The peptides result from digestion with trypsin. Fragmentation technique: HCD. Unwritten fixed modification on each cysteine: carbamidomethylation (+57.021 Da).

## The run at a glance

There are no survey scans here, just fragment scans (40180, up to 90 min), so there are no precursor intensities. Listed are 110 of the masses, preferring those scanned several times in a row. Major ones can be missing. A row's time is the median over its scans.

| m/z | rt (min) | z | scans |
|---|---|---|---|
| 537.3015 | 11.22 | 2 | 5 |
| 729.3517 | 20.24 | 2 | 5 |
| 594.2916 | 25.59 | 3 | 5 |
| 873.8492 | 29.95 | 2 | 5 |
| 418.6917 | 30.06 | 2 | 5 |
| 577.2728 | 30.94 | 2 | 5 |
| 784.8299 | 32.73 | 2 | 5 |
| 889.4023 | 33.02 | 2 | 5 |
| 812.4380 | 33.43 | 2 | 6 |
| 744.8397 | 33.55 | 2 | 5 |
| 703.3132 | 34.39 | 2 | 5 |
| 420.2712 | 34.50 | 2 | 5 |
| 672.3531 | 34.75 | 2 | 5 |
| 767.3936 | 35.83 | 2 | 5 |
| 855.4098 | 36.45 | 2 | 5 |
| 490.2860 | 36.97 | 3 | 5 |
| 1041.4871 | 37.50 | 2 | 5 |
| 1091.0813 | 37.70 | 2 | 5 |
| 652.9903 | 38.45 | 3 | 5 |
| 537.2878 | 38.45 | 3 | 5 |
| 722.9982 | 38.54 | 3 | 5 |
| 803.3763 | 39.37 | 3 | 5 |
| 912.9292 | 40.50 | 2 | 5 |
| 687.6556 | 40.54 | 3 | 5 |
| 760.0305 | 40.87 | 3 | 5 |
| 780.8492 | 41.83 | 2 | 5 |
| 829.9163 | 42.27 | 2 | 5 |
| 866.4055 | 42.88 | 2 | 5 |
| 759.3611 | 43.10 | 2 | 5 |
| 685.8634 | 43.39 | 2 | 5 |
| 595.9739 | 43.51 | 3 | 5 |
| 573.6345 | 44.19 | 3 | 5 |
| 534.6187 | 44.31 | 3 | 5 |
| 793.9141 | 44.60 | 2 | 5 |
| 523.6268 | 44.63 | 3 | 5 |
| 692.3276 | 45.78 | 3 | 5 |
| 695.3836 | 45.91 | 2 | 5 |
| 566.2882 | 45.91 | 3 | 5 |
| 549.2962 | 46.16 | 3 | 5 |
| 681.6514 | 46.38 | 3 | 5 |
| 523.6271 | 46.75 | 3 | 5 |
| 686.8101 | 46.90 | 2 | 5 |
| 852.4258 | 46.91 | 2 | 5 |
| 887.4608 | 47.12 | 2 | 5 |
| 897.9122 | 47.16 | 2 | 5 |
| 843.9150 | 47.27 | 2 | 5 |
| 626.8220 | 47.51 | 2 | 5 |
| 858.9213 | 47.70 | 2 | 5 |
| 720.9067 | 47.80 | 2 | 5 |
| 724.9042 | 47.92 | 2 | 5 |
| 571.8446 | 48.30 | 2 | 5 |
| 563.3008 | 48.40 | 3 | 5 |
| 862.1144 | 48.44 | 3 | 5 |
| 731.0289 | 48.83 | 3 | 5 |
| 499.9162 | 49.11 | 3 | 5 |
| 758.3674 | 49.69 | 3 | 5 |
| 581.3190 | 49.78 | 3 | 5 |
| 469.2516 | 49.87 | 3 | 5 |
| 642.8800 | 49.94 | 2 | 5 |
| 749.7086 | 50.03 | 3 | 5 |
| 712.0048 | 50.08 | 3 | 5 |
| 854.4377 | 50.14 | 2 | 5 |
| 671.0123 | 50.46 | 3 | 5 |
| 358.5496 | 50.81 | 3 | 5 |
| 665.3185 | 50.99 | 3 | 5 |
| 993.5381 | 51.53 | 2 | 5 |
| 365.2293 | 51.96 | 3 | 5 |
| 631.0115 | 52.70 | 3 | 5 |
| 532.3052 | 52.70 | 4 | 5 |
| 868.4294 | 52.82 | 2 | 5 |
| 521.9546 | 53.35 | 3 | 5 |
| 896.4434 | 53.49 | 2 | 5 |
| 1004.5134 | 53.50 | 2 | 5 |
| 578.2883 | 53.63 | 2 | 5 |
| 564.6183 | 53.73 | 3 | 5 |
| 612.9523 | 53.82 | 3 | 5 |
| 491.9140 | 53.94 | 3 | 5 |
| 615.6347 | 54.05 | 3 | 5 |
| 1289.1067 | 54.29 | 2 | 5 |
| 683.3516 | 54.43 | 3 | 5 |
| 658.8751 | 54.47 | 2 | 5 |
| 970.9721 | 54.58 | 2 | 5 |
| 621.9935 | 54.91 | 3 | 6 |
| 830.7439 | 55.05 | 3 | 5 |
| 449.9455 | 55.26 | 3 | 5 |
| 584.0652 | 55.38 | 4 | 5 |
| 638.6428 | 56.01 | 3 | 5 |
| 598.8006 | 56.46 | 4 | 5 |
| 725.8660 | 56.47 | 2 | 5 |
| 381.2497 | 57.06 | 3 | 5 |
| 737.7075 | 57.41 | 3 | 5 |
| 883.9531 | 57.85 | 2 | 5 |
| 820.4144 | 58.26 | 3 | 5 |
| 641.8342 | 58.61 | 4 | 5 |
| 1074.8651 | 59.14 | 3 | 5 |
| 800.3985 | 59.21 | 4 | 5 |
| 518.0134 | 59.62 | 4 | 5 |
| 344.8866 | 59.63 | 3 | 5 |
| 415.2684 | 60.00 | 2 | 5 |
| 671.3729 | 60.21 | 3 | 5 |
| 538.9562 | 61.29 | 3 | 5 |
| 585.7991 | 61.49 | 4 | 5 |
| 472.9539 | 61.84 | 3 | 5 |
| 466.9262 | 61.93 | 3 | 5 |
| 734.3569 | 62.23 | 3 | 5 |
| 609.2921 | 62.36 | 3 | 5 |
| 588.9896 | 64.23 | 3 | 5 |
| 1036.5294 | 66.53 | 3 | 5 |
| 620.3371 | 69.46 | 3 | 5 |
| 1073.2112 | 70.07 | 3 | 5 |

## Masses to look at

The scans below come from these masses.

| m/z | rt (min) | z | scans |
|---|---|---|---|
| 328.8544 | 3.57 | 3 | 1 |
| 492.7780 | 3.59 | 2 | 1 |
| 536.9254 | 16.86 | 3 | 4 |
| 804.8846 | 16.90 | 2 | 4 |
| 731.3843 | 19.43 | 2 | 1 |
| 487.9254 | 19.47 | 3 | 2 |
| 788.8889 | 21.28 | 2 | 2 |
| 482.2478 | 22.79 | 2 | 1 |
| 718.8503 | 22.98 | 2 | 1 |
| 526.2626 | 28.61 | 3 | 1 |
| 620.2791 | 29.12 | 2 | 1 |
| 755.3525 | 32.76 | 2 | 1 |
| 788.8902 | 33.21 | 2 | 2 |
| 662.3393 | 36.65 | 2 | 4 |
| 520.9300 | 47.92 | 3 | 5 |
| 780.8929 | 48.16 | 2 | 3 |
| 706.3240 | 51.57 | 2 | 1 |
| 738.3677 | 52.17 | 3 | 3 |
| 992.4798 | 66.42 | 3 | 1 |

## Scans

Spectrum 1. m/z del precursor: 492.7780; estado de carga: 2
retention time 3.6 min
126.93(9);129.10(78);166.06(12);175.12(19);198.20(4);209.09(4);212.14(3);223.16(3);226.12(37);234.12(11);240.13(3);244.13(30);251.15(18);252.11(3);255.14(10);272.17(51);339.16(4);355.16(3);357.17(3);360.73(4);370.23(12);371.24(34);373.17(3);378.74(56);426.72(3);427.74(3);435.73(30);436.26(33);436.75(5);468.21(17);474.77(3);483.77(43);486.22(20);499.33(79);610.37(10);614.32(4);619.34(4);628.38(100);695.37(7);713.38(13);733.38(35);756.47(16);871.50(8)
Top candidate: [+42.0106]-ADKEKVPR - 0.99
Peak assignments: y5 = 628.38, y4 = 499.33, y6²⁺ = 378.74, y2 = 272.17, precursor-H2O²⁺ = 483.77, y3 = 371.24, y7²⁺ = 436.26, internal-DK = 244.13, b4 = 486.22, y1 = 175.12, b4-H2O = 468.21, y6 = 756.47, b6 = 713.38, y6-NH3²⁺ = 370.23, y2-NH3 = 255.14, y5-H2O = 610.37, y7 = 871.50, b6-H2O = 695.37, b3-H2O = 339.16, b5 = 614.32, internal-DKE = 373.17, y7-NH3²⁺ = 427.74, b3 = 357.17, internal-DKE-H2O = 355.16

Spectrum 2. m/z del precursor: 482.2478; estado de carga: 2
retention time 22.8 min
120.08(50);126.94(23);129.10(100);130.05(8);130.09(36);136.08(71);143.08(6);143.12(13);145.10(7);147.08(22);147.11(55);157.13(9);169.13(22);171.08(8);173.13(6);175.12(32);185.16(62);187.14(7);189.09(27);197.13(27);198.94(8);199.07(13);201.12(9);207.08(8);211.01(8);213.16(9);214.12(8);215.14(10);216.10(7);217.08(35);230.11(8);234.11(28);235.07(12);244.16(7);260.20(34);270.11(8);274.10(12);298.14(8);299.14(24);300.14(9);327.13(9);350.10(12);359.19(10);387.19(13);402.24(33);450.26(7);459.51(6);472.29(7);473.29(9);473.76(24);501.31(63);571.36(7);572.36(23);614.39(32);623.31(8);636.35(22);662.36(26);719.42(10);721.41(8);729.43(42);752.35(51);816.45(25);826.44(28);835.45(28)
Top candidate: M[+15.9949]SDIVNLR - 0.85
Peak assignments: y4 = 501.31, y6 = 729.43, y3 = 402.24, y1 = 175.12, y5 = 614.39, y7 = 816.45, b2 = 235.07, b3 = 350.10, b2-CH4SO = 171.08, a2 = 207.08

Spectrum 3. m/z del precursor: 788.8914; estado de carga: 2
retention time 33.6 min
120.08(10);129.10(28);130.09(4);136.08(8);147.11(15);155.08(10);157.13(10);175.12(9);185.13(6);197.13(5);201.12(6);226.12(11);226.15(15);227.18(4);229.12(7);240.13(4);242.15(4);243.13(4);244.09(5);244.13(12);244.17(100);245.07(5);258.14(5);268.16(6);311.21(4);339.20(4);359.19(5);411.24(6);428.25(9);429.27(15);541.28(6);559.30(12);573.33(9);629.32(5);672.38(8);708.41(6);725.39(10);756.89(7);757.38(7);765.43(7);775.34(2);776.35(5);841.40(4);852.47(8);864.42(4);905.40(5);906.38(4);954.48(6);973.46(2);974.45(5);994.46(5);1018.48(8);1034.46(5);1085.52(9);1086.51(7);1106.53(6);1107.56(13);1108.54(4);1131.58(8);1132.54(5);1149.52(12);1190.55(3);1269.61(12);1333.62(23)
Top candidate: AIDKMIEM[+15.9949]GAAADPK - 0.99
Peak assignments: y2 = 244.17, y1-H2O = 129.10, b13 = 1333.62, y2-H2O = 226.15, y1 = 147.11, b13-CH4SO = 1269.61, b5 = 559.30, y11 = 1149.52, a2 = 157.13, y11-CH4SO = 1085.52, b4 = 428.25, y10 = 1018.48, b6 = 672.38, precursor-CH4SO²⁺ = 756.89, b2 = 185.13, b5-H2O = 541.28, y8 = 776.35, y9 = 905.40, y7 = 629.32, y3 = 359.19, y9-CH4SO = 841.40, y1-NH3 = 130.09

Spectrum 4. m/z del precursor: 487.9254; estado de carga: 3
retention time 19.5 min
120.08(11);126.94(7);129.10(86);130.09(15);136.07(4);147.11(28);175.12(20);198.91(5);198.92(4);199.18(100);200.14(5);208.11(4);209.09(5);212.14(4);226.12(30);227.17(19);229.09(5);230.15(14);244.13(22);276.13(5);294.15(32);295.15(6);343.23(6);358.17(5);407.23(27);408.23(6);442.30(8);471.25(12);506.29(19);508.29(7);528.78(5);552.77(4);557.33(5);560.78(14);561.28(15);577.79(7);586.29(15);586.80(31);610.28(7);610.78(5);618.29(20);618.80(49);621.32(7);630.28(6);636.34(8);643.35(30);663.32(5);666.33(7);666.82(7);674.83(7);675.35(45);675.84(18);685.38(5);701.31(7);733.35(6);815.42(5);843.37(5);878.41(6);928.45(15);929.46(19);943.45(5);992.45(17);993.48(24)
Top candidate: ILDKNEQDVLM[+15.9949]K - 0.99
Peak assignments: a2 = 199.18, y1-H2O = 129.10, y2 = 294.15, y1 = 147.11, y3 = 407.23, y10²⁺ = 618.29, b2 = 227.17, y4 = 506.29, y8 = 992.45, y10-CH4SO²⁺ = 586.29, y9²⁺ iso1 = 561.28, y1-NH3 = 130.09, y9²⁺ = 560.78, y2-CH4SO = 230.15, internal-LDKN = 471.25, y4-CH4SO = 442.30, y5 = 621.32, y11-NH3²⁺ = 666.33, y11²⁺ = 674.83, y3-CH4SO = 343.23, y7 = 878.41, y9-CH4SO²⁺ = 528.78, internal-DKN = 358.17, y5-CH4SO = 557.33, y6-CH4SO = 685.38

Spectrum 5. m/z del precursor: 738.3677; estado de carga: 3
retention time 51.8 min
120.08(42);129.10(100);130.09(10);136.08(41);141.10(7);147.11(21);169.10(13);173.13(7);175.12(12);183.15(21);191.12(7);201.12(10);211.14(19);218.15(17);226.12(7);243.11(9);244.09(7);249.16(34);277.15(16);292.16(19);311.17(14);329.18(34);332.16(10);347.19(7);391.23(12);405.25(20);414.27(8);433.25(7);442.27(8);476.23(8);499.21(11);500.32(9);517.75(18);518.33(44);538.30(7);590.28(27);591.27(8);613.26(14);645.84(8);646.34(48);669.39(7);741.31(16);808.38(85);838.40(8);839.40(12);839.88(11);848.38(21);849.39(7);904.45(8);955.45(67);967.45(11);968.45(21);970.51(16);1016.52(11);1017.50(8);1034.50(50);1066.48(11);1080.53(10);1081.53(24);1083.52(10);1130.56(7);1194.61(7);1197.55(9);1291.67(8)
Top candidate: IYKIPAGSGENQFAFNEEAK - 0.99
Peak assignments: y1-H2O = 129.10, y7 = 808.38, y8 = 955.45, b4 = 518.33, F immonium = 120.08, Y immonium = 136.08, y3-H2O = 329.18, a2 = 249.16, y5 = 590.28, internal-IP-CO = 183.15, y1 = 147.11, y16²⁺ = 848.38, b3 = 405.25, internal-IP = 211.14, internal-YK = 292.16, y2 = 218.15, b2 = 277.15, internal-PA = 169.10, internal-PAGSGE = 499.21, b10 = 1016.52, y16-NH3²⁺ = 839.88, y9-NH3 = 1066.48, y2-NH3 = 201.12, y1-NH3 = 130.09, y9 = 1083.52, y10 = 1197.55, internal-NQ = 243.11, b4-H2O = 500.32, y4 = 476.23, internal-PA-CO = 141.10, b6-NH3 = 669.39, internal-EN = 244.09, internal-PAG = 226.12, y3 = 347.19

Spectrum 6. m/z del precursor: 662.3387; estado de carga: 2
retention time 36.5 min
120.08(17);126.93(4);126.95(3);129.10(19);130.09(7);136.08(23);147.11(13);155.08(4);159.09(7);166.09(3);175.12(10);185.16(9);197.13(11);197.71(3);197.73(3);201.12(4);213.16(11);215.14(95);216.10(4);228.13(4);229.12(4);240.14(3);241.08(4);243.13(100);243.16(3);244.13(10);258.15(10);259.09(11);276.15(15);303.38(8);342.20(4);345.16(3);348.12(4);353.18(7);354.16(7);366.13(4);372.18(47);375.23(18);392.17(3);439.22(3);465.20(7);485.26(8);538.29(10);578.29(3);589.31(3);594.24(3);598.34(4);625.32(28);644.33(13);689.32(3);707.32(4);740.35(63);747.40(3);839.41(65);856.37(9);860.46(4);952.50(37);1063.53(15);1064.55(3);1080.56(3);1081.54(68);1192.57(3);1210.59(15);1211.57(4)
Top candidate: LEELVDSYVEK - 0.65 or IEELVDSYVEK - 0.30
The sequence fits with Ile and with Leu.
Peak assignments, taking the likeliest candidate: b2 = 243.13, a2 = 215.14, y9 = 1081.54, y7 = 839.41, y6 = 740.35, b3 = 372.18, y8 = 952.50, y5 = 625.32, Y immonium = 136.08, y1-H2O = 129.10, y3 = 375.23, y10 = 1210.59, y2 = 276.15, y9-H2O = 1063.53, y1 = 147.11, internal-EE = 259.09, internal-LV = 213.16, y2-H2O = 258.15, y4 = 538.29, internal-LV-CO = 185.16, b4 = 485.26, internal-VDSY = 465.20, b3-H2O = 354.16, y1-NH3 = 130.09, internal-VE = 229.12, internal-DSY-H2O = 348.12, internal-VE-CO = 201.12, internal-DSY = 366.13, internal-EE-H2O = 241.08, internal-ELV = 342.20, y10-H2O = 1192.57

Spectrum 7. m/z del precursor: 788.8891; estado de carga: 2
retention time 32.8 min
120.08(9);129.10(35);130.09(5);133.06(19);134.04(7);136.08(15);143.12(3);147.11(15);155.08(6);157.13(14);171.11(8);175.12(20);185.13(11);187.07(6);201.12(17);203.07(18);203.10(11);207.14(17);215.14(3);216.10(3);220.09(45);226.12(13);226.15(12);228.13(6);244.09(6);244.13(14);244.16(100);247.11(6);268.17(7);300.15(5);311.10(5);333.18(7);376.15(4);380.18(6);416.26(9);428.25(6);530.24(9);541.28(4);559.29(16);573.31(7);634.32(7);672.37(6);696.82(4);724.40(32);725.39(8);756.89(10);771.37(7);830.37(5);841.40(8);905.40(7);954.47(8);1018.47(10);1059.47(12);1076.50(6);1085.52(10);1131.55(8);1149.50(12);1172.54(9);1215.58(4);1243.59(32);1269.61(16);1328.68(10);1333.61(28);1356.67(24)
The same precursor as scan 3. The peaks in common include scan 3's b4, b5, b6, b13, y1, y2, y9 and y10.
Top candidate: AIDKMIEM[+15.9949]GAAADPK - 0.99
Peak assignments: y2 = 244.16, y1-H2O = 129.10, b13 = 1333.61, b5 = 559.29, b13-CH4SO = 1269.61, y1 = 147.11, a2 = 157.13, y2-H2O = 226.15, b10-NH3 = 1059.47, b2 = 185.13, precursor-CH4SO²⁺ = 756.89, y10 = 1018.47, y11-CH4SO = 1085.52, b10-NH3²⁺ = 530.24, y9 = 905.40, b6 = 672.37, b10 = 1076.50, b4 = 428.25, b3 = 300.15, y1-NH3 = 130.09, y13²⁺ = 696.82, b5-H2O = 541.28

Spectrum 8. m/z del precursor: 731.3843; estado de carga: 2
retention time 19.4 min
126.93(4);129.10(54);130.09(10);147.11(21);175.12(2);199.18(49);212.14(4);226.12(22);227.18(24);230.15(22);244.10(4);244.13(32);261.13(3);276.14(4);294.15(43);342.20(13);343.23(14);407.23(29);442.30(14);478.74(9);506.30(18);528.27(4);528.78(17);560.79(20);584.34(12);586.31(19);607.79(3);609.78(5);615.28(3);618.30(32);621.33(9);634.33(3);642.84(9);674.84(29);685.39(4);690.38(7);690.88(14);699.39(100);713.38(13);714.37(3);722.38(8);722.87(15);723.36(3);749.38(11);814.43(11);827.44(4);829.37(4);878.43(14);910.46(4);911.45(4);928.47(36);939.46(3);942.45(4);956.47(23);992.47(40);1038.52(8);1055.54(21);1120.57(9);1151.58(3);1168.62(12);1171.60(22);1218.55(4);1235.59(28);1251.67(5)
The same neutral mass as scan 4, in a different charge state and at about the same time. The peaks in common include scan 4's y3, y4, y5, y7, y8, y9²⁺, y10²⁺ and y11²⁺.
Top candidate: ILDKNEQDVLM[+15.9949]K - 0.99
Peak assignments: precursor-CH4SO²⁺ = 699.39, y1-H2O = 129.10, a2 = 199.18, y2 = 294.15, y8 = 992.47, a8 = 928.47, y10²⁺ = 618.30, internal-DK = 244.13, y3 = 407.23, y11²⁺ = 674.84, y10 = 1235.59, b2 = 227.18, b8 = 956.47, y2-CH4SO = 230.15, y10-CH4SO = 1171.60, y1 = 147.11, b9 = 1055.54, y9²⁺ = 560.79, y4 = 506.30, y9-CH4SO²⁺ = 528.78, precursor-NH3²⁺ = 722.87, y4-CH4SO = 442.30, y7 = 878.43, y3-CH4SO = 343.23, b3 = 342.20, b6 = 713.38, b10 = 1168.62, b5 = 584.34, y7-CH4SO = 814.43, y6 = 749.38, y1-NH3 = 130.09, y5 = 621.33, y9 = 1120.57, b8²⁺ = 478.74, y11-CH4SO²⁺ = 642.84, b9-NH3 = 1038.52, precursor-H2O²⁺ = 722.38, y10-NH3²⁺ = 609.78, a6 = 685.39, y2-H2O = 276.14, b9²⁺ = 528.27, internal-LM[+15.9949] = 261.13

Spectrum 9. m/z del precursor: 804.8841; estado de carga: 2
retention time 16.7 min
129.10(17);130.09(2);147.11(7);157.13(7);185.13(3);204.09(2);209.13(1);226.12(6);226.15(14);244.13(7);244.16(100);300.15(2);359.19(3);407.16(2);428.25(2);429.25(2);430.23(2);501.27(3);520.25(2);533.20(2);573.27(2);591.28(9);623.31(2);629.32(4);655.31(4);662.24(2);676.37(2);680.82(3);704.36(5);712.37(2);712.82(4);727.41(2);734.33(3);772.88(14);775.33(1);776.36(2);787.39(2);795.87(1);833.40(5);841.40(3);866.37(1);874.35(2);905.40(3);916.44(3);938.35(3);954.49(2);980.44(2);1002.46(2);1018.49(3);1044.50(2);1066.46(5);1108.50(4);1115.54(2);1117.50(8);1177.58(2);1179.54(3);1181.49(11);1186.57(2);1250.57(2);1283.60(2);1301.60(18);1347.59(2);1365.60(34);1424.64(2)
Against scan 3, the neutral mass is about 31.99 Da heavier. The peaks in common include that scan's b4, y1, y2, y3, y7, y8, y9 and y10. Shifted by that mass: that scan's b5 to 591.28, b6 to 704.36, b13 to 1365.60.
Top candidate: AIDKM[+31.9898]IEM[+15.9949]GAAADPK - 0.90
Peak assignments: y2 = 244.16, b13 = 1365.60, b13-CH4SO = 1301.60, y1-H2O = 129.10, precursor-CH4SO²⁺ = 772.88, y2-H2O = 226.15, b5 = 591.28, internal-DK = 244.13, y1 = 147.11, a2 = 157.13, b7 = 833.40, b6 = 704.36, y13²⁺ = 712.82, y12²⁺ = 655.31, b10 = 1108.50, y7 = 629.32, y9 = 905.40, b2 = 185.13, y5 = 501.27, y10 = 1018.49, y9-CH4SO = 841.40, b11 = 1179.54, b8-CH4SO = 916.44, y13-CH4SO²⁺ = 680.82, y3 = 359.19, y8 = 776.36, y10-CH4SO = 954.49, y8-CH4SO = 712.37, b13-H2O = 1347.59, b12 = 1250.57, b8 = 980.44, b4 = 428.25, b3 = 300.15, b11-CH4SO = 1115.54, y1-NH3 = 130.09, b10-CH4SO = 1044.50, y12-CH4SO²⁺ = 623.31, b5-H2O = 573.27, y4 = 430.23, internal-IDKM[+31.9898] = 520.25, internal-DKM[+31.9898] = 407.16, y13 = 1424.64, b12-CH4SO = 1186.57, a6 = 676.37, precursor-H2O²⁺ = 795.87

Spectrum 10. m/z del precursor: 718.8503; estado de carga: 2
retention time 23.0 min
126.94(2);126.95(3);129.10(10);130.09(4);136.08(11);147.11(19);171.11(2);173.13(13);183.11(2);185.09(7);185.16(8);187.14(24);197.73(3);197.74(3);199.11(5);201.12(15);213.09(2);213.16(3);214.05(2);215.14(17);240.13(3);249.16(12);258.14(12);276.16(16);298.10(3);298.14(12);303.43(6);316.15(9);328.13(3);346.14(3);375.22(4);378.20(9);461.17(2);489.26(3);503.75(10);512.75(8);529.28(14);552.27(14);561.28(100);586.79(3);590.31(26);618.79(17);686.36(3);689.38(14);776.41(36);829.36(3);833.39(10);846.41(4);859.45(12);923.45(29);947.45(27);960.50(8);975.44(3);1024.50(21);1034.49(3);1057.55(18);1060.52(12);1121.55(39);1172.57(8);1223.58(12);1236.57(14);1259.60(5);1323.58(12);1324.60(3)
Top candidate: ISDPTM[+15.9949]SVTNVEK - 0.99
Peak assignments: y10²⁺ = 561.28, y10 = 1121.55, y7 = 776.41, y8 = 923.45, y5 = 590.31, y9 = 1024.50, y1 = 147.11, y10-CH4SO = 1057.55, y11²⁺ = 618.79, y2 = 276.16, b2 = 201.12, y10-H2O²⁺ = 552.27, y11 = 1236.57, y10-CH4SO²⁺ = 529.28, y6 = 689.38, a2 = 173.13, y2-H2O = 258.14, y8-CH4SO = 859.45, b3-H2O = 298.14, y9-H2O²⁺ = 503.75, y1-H2O = 129.10, b3 = 316.15, y11-CH4SO = 1172.57, y9²⁺ = 512.75, y9-CH4SO = 960.50, internal-DP-CO = 185.09, internal-PT = 199.11, y12-CH4SO = 1259.60, y1-NH3 = 130.09, y3 = 375.22, internal-PTM[+15.9949] = 346.14, y4 = 489.26, y11-CH4SO²⁺ = 586.79, internal-PTM[+15.9949]-H2O = 328.13, internal-DPTM[+15.9949] = 461.17, b2-H2O = 183.11, internal-DP = 213.09, internal-PT-CO = 171.11

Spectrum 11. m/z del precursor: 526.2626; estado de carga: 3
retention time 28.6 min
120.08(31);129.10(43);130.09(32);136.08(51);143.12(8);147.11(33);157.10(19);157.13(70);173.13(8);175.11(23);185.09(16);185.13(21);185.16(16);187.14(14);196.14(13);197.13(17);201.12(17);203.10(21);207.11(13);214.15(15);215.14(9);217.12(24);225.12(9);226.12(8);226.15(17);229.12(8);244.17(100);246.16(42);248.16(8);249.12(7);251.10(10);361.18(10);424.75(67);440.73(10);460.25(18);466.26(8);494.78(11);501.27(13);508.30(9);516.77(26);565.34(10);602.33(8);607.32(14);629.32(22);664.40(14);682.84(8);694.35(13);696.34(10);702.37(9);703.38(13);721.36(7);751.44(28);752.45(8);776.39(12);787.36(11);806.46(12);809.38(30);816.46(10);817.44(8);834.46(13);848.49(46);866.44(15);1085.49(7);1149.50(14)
Same neutral mass as scan 3, at another charge, but 5 min earlier. Shared peaks include scan 3's b2, y1, y2 and y7.
Top candidate: AIDKMIEM[+15.9949]GAAADPK - 0.65 or AIDKM[+15.9949]IEMGAAADPK - 0.20
The doubt is over which residue is modified.
Peak assignments, taking the likeliest candidate: y2 = 244.17, a2 = 157.13, y1-H2O = 129.10, y1 = 147.11, y1-NH3 = 130.09, y7 = 629.32, b2 = 185.13, y2-H2O = 226.15, y5 = 501.27

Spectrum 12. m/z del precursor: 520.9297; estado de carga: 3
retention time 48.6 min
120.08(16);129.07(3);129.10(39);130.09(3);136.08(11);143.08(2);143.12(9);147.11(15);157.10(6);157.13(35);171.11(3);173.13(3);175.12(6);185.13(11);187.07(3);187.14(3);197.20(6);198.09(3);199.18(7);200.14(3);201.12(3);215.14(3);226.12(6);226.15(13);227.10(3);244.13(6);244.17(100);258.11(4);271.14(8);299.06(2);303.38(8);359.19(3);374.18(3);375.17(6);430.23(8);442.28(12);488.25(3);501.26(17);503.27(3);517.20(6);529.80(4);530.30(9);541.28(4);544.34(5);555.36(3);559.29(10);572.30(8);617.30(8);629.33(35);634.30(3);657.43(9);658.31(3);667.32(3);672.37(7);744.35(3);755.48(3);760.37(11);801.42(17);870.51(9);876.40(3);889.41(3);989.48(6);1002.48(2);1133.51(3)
Compared with scan 7, this peptide measures about 16.00 Da lighter. Shared peaks include scan 7's b2, b5, b6, y1 and y2. Shifted by that mass: that scan's y9 to 889.41, y10 to 1002.48.
Top candidate: AIDKMIEMGAAADPK - 0.99
Peak assignments: y2 = 244.17, y1-H2O = 129.10, a2 = 157.13, y7 = 629.33, y5 = 501.26, b7 = 801.42, y1 = 147.11, y2-H2O = 226.15, b2 = 185.13, y8 = 760.37, b5 = 559.29, b5-H2O²⁺ = 271.14, y6 = 572.30, y4 = 430.23, b6 = 672.37, b9 = 989.48, internal-DK = 244.13, internal-DKM = 375.17, internal-AAD = 258.11, b5-H2O = 541.28, y9 = 889.41, y1-NH3 = 130.09, internal-IDKM = 488.25, internal-GA = 129.07, internal-MIE = 374.18, y3 = 359.19, internal-AD = 187.07, internal-AA = 143.08, y10 = 1002.48

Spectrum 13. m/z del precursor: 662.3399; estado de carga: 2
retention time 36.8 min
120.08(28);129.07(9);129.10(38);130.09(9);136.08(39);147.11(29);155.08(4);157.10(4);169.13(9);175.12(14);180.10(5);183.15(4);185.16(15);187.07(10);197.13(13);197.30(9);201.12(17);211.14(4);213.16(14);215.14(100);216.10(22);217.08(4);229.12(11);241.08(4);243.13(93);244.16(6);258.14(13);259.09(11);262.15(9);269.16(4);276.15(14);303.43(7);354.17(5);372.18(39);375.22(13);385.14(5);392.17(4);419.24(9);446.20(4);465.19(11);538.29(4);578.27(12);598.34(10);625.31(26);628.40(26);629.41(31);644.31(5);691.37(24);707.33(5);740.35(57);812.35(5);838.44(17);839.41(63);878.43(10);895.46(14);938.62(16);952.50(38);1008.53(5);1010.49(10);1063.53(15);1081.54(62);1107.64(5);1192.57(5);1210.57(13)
Top candidate: LEELVDSYVEK - 0.65 or IEELVDSYVEK - 0.30
The sequence fits with Ile and with Leu.
Peak assignments, taking the likeliest candidate: a2 = 215.14, b2 = 243.13, y7 = 839.41, y9 = 1081.54, y6 = 740.35, Y immonium = 136.08, b3 = 372.18, y1-H2O = 129.10, y8 = 952.50, y1 = 147.11, y5 = 625.31, internal-VE-CO = 201.12, y9-H2O = 1063.53, internal-LV-CO = 185.16, y2 = 276.15, internal-LV = 213.16, y10 = 1210.57, y3 = 375.22, y2-H2O = 258.14, internal-VDSY = 465.19, internal-VE = 229.12, internal-EE = 259.09, y1-NH3 = 130.09, b3-H2O = 354.17, y10-H2O = 1192.57, y4 = 538.29, internal-EE-H2O = 241.08

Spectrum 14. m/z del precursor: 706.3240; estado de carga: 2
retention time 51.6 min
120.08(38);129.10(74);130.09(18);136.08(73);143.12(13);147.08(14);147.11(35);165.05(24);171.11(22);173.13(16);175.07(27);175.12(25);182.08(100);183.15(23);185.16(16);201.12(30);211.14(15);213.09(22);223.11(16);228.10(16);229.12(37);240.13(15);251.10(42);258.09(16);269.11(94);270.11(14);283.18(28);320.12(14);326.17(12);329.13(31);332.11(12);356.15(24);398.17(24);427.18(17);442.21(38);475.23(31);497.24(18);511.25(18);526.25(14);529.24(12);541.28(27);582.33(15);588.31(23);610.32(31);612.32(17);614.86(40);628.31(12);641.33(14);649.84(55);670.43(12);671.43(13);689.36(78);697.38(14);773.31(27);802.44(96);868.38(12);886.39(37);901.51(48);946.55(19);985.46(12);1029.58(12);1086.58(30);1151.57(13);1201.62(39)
Top candidate: LDESPCALVASSY - 0.99
Peak assignments: y1 = 182.08, y2 = 269.11, Y immonium = 136.08, y2-H2O = 251.10, internal-PCAL = 442.21, b2 = 229.12, b8 = 886.39, internal-PCA = 329.13, a2 = 201.12, b7 = 773.31, internal-PCALV = 541.28, y3 = 356.15, internal-PCALVA = 612.32, y4 = 427.18, y5 = 526.25, b8-H2O = 868.38, internal-DES = 332.11, b9 = 985.46

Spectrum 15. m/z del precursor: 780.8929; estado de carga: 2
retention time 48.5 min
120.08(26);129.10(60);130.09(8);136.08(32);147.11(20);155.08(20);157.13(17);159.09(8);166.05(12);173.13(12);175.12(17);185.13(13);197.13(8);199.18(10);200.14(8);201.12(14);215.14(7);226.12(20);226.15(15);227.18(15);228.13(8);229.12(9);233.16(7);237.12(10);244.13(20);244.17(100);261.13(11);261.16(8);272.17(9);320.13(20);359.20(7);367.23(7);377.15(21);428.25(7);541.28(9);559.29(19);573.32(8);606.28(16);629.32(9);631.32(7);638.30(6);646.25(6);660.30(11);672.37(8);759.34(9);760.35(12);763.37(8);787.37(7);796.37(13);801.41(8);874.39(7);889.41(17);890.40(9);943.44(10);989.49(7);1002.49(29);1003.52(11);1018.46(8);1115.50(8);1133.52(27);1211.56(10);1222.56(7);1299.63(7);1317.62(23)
Same neutral mass as scan 12, at another charge and at about the same time. The peaks in common include that scan's b6, b7, b9, y1, y2, y7, y9 and y10.
Top candidate: AIDKMIEMGAAADPK - 0.99
Peak assignments: y2 = 244.17, y1-H2O = 129.10, y10 = 1002.49, y11 = 1133.52, b13 = 1317.62, y1 = 147.11, b5 = 559.29, y9 = 889.41, a2 = 157.13, y2-H2O = 226.15, b2 = 185.13, b5-H2O = 541.28, y7 = 629.32, y1-NH3 = 130.09, b6 = 672.37, b7 = 801.41, b4 = 428.25, y12²⁺ = 631.32, b9 = 989.49

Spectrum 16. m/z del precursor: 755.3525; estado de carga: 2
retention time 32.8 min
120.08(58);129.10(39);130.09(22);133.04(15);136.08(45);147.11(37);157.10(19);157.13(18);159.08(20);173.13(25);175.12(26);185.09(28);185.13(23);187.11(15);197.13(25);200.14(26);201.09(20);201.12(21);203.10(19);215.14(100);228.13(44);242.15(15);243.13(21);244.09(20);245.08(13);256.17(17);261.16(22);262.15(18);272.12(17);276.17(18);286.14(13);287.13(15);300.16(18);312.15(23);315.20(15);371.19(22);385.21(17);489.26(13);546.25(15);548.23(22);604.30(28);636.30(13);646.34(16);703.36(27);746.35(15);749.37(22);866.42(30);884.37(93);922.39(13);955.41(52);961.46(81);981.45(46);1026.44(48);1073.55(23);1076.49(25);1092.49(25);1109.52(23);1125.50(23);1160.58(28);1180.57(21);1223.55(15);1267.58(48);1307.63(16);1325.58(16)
Top candidate: EISAQDYVDEVNK - 0.90
Peak assignments: a2 = 215.14, y11 = 1267.58, y8 = 981.45, Y immonium = 136.08, y1-H2O = 129.10, y1 = 147.11, y7 = 866.42, y5 = 604.30, y6 = 703.36, y9-NH3 = 1092.49, b3-H2O = 312.15, y9 = 1109.52, y2 = 261.16, y1-NH3 = 130.09, b2 = 243.13, internal-SAQ = 287.13, y9-H2O²⁺ = 546.25, precursor-H2O²⁺ = 746.35, y4 = 489.26

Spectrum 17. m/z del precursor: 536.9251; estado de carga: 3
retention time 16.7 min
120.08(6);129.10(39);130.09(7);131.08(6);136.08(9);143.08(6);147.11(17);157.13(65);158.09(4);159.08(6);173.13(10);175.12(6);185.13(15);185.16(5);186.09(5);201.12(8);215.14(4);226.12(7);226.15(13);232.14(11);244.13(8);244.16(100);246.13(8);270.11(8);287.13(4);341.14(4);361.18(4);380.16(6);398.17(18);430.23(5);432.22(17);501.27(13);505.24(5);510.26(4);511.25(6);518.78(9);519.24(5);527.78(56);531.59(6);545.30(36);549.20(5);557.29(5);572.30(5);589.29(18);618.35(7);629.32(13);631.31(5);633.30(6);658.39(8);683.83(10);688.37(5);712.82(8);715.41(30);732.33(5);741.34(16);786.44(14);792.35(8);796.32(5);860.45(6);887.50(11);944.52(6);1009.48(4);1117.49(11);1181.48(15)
Same neutral mass as scan 9, at another charge and at about the same time. A modification may sit on another residue here, which would move the fragments between the two sites. The peaks in common include that scan's b2, y1, y2, y4, y5, y7 and y13²⁺.
Top candidate: AIDKM[+15.9949]IEM[+31.9898]GAAADPK - 0.90
Peak assignments: y2 = 244.16, a2 = 157.13, y1-H2O = 129.10, y1 = 147.11, b2 = 185.13, y5 = 501.27, y7 = 629.32, y2-H2O = 226.15, y8 = 792.35, y13²⁺ = 712.82, y1-NH3 = 130.09, b6 = 688.37, y6 = 572.30, y4 = 430.23, b9²⁺ = 519.24

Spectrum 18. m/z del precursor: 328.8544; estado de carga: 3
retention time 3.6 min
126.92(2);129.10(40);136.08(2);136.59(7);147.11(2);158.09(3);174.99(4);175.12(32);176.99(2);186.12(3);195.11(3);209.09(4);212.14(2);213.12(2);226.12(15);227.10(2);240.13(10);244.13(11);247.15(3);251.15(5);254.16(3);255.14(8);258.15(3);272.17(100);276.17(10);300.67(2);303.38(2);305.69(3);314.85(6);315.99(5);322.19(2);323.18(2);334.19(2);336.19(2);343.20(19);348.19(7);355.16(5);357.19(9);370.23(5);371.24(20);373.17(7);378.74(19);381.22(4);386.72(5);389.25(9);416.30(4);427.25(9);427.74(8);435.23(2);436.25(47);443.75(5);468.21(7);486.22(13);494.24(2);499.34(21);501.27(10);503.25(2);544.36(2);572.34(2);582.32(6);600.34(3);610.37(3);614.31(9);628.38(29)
Same neutral mass as scan 1, at another charge and at about the same time. Shared peaks include that scan's b5, y1, y2, y3, y4, y5, y6²⁺ and y7²⁺.
Top candidate: [+42.0106]-ADKEKVPR - 0.99
Peak assignments: y2 = 272.17, y7²⁺ = 436.25, y1 = 175.12, y5 = 628.38, y4 = 499.34, y3 = 371.24, y6²⁺ = 378.74, b4 = 486.22, internal-DK = 244.13, internal-KE-H2O = 240.13, internal-DKEK = 501.27, b6²⁺ = 357.19, y7-H2O²⁺ = 427.25, b5 = 614.31, y2-NH3 = 255.14, y7-NH3²⁺ = 427.74, internal-DKE = 373.17, b4-H2O = 468.21, y2²⁺ = 136.59, b6-H2O²⁺ = 348.19, y6-NH3²⁺ = 370.23, internal-DKE-H2O = 355.16, y5-H2O = 610.37, y1-NH3 = 158.09, y2-H2O = 254.16, internal-KE = 258.15, y5-H2O²⁺ = 305.69, y3²⁺ = 186.12, precursor-NH3³⁺ = 323.18

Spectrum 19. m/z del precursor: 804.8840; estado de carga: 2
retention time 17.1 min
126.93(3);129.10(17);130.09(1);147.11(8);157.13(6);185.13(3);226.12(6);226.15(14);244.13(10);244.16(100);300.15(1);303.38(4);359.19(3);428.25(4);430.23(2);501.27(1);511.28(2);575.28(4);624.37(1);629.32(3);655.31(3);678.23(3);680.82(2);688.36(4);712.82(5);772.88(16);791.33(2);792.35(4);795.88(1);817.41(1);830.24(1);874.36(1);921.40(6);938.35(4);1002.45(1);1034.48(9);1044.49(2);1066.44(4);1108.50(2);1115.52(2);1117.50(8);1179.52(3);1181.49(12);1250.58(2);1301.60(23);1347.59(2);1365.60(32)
The same neutral mass as scan 17, in a different charge state and at about the same time. The peaks in common include that scan's b6, y1, y2, y4, y5, y7, y8 and y13²⁺.
Top candidate: AIDKM[+15.9949]IEM[+31.9898]GAAADPK - 0.90
Peak assignments: y2 = 244.16, b13 = 1365.60, b13-CH4SO = 1301.60, y1-H2O = 129.10, precursor-CH4SO²⁺ = 772.88, y2-H2O = 226.15, internal-DK = 244.13, y10 = 1034.48, y1 = 147.11, y9 = 921.40, a2 = 157.13, y13²⁺ = 712.82, y8 = 792.35, b4 = 428.25, b6 = 688.36, b5 = 575.28, y12²⁺ = 655.31, y7 = 629.32, b2 = 185.13, y3 = 359.19, b11 = 1179.52, y4 = 430.23, b10 = 1108.50, b5-CH4SO = 511.28, b12 = 1250.58, b13-H2O = 1347.59, precursor-H2O²⁺ = 795.88, y5 = 501.27, b7 = 817.41, y1-NH3 = 130.09, b3 = 300.15, b6-CH4SO = 624.37

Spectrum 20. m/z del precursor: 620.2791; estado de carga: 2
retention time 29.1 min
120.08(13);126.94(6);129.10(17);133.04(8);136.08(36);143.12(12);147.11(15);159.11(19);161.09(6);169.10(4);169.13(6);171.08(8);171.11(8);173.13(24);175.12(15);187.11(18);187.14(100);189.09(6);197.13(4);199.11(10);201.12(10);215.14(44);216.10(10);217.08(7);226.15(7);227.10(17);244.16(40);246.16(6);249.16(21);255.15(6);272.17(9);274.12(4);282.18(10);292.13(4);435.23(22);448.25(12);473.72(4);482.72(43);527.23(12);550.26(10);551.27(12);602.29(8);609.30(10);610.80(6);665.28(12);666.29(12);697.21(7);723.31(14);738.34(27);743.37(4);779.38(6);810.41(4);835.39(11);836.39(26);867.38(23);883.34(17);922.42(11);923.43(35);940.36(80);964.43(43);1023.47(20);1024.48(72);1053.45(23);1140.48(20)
Top candidate: VSLGCCDGFPK - 0.99
Peak assignments: y8 = 940.36, y2 = 244.16, y9 = 1053.45, y10 = 1140.48, a2 = 159.11, b2 = 187.11, y1-H2O = 129.10, y7 = 883.34, y1 = 147.11, y6 = 723.31, F immonium = 120.08, y4 = 448.25, y9²⁺ = 527.23, b3-H2O = 282.18, C(cam) immonium = 133.04, y2-H2O = 226.15, b2-H2O = 169.10

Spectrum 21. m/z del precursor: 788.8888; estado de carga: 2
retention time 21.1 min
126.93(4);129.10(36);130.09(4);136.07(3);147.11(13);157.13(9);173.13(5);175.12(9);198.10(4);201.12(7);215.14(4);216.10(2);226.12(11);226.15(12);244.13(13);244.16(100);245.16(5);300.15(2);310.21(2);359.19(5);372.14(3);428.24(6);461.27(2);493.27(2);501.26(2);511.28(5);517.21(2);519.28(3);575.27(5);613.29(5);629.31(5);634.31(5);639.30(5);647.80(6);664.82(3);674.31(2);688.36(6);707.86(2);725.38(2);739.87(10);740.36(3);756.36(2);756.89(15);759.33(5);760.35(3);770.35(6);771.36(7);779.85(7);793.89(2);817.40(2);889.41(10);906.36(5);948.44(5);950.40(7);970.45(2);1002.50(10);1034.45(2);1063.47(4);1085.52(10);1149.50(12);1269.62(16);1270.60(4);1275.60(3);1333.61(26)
Same precursor as scan 7, but 12 min earlier. A modification may sit on another residue here, which would move the fragments between the two sites. Recurring here: scan 7's b3, b4, b13, y1 and y2.
Top candidate: AIDKM[+15.9949]IEMGAAADPK - 0.99
Peak assignments: y2 = 244.16, y1-H2O = 129.10, b13 = 1333.61, precursor-CH4SO²⁺ = 756.89, y1 = 147.11, internal-DK = 244.13, y2-H2O = 226.15, y11 = 1149.50, y10 = 1002.50, y11-CH4SO = 1085.52, y9 = 889.41, a2 = 157.13, b4 = 428.24, b6 = 688.36, y7 = 629.31, y11²⁺ = 575.27, y12²⁺ = 639.30, y3 = 359.19, b5-CH4SO = 511.28, b8 = 948.44, y1-NH3 = 130.09, y8 = 760.35, b7 = 817.40, y5 = 501.26, b3 = 300.15

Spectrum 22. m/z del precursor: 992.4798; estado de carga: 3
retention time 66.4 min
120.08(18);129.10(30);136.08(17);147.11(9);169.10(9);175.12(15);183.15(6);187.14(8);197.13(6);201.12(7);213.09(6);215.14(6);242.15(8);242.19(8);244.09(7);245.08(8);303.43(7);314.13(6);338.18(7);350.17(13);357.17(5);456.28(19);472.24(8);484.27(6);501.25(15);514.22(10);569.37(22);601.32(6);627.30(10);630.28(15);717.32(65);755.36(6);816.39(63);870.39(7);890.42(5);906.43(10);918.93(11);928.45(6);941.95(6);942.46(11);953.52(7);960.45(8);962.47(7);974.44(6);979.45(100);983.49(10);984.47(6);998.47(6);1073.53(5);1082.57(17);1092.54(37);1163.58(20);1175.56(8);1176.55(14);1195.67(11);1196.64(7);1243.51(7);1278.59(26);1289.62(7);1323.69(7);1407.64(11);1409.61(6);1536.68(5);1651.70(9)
Top candidate: no confident match
Part of the spectrum fits: LKVDLPDTAELQDEEDALYVSEYYR, charge 3, m/z 992.14; its peaks: y1 = 175.12, b2 = 242.19, y2 = 338.18, b4 = 456.28, y3 = 501.25, b5 = 569.37, y4 = 630.28, y5 = 717.32, y6 = 816.39, y7 = 979.45, b10 = 1082.57, y8 = 1092.54, y9 = 1163.58, y10 = 1278.59, y11 = 1407.64, y12 = 1536.68

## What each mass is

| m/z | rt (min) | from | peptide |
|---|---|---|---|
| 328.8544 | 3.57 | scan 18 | [+42.0106]-ADKEKVPR |
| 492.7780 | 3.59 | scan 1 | [+42.0106]-ADKEKVPR |
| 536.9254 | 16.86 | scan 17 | AIDKM[+15.9949]IEM[+31.9898]GAAADPK |
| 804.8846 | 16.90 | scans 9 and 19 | AIDKM[+31.9898]IEM[+15.9949]GAAADPK |
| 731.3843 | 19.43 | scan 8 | ILDKNEQDVLM[+15.9949]K |
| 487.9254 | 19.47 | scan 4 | ILDKNEQDVLM[+15.9949]K |
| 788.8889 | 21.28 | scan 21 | AIDKM[+15.9949]IEMGAAADPK |
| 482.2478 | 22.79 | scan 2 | M[+15.9949]SDIVNLR |
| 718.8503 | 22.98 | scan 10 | ISDPTM[+15.9949]SVTNVEK |
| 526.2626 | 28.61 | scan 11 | AIDKMIEM[+15.9949]GAAADPK (site uncertain) |
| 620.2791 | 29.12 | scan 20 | VSLGCCDGFPK |
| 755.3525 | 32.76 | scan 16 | EISAQDYVDEVNK |
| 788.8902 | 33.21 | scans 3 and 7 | AIDKMIEM[+15.9949]GAAADPK |
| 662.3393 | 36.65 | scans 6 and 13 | LEELVDSYVEK (I or L uncertain) |
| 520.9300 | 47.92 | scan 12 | AIDKMIEMGAAADPK |
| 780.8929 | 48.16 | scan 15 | AIDKMIEMGAAADPK |
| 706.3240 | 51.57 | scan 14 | LDESPCALVASSY |
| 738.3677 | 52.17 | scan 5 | IYKIPAGSGENQFAFNEEAK |
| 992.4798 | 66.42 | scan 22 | not assigned |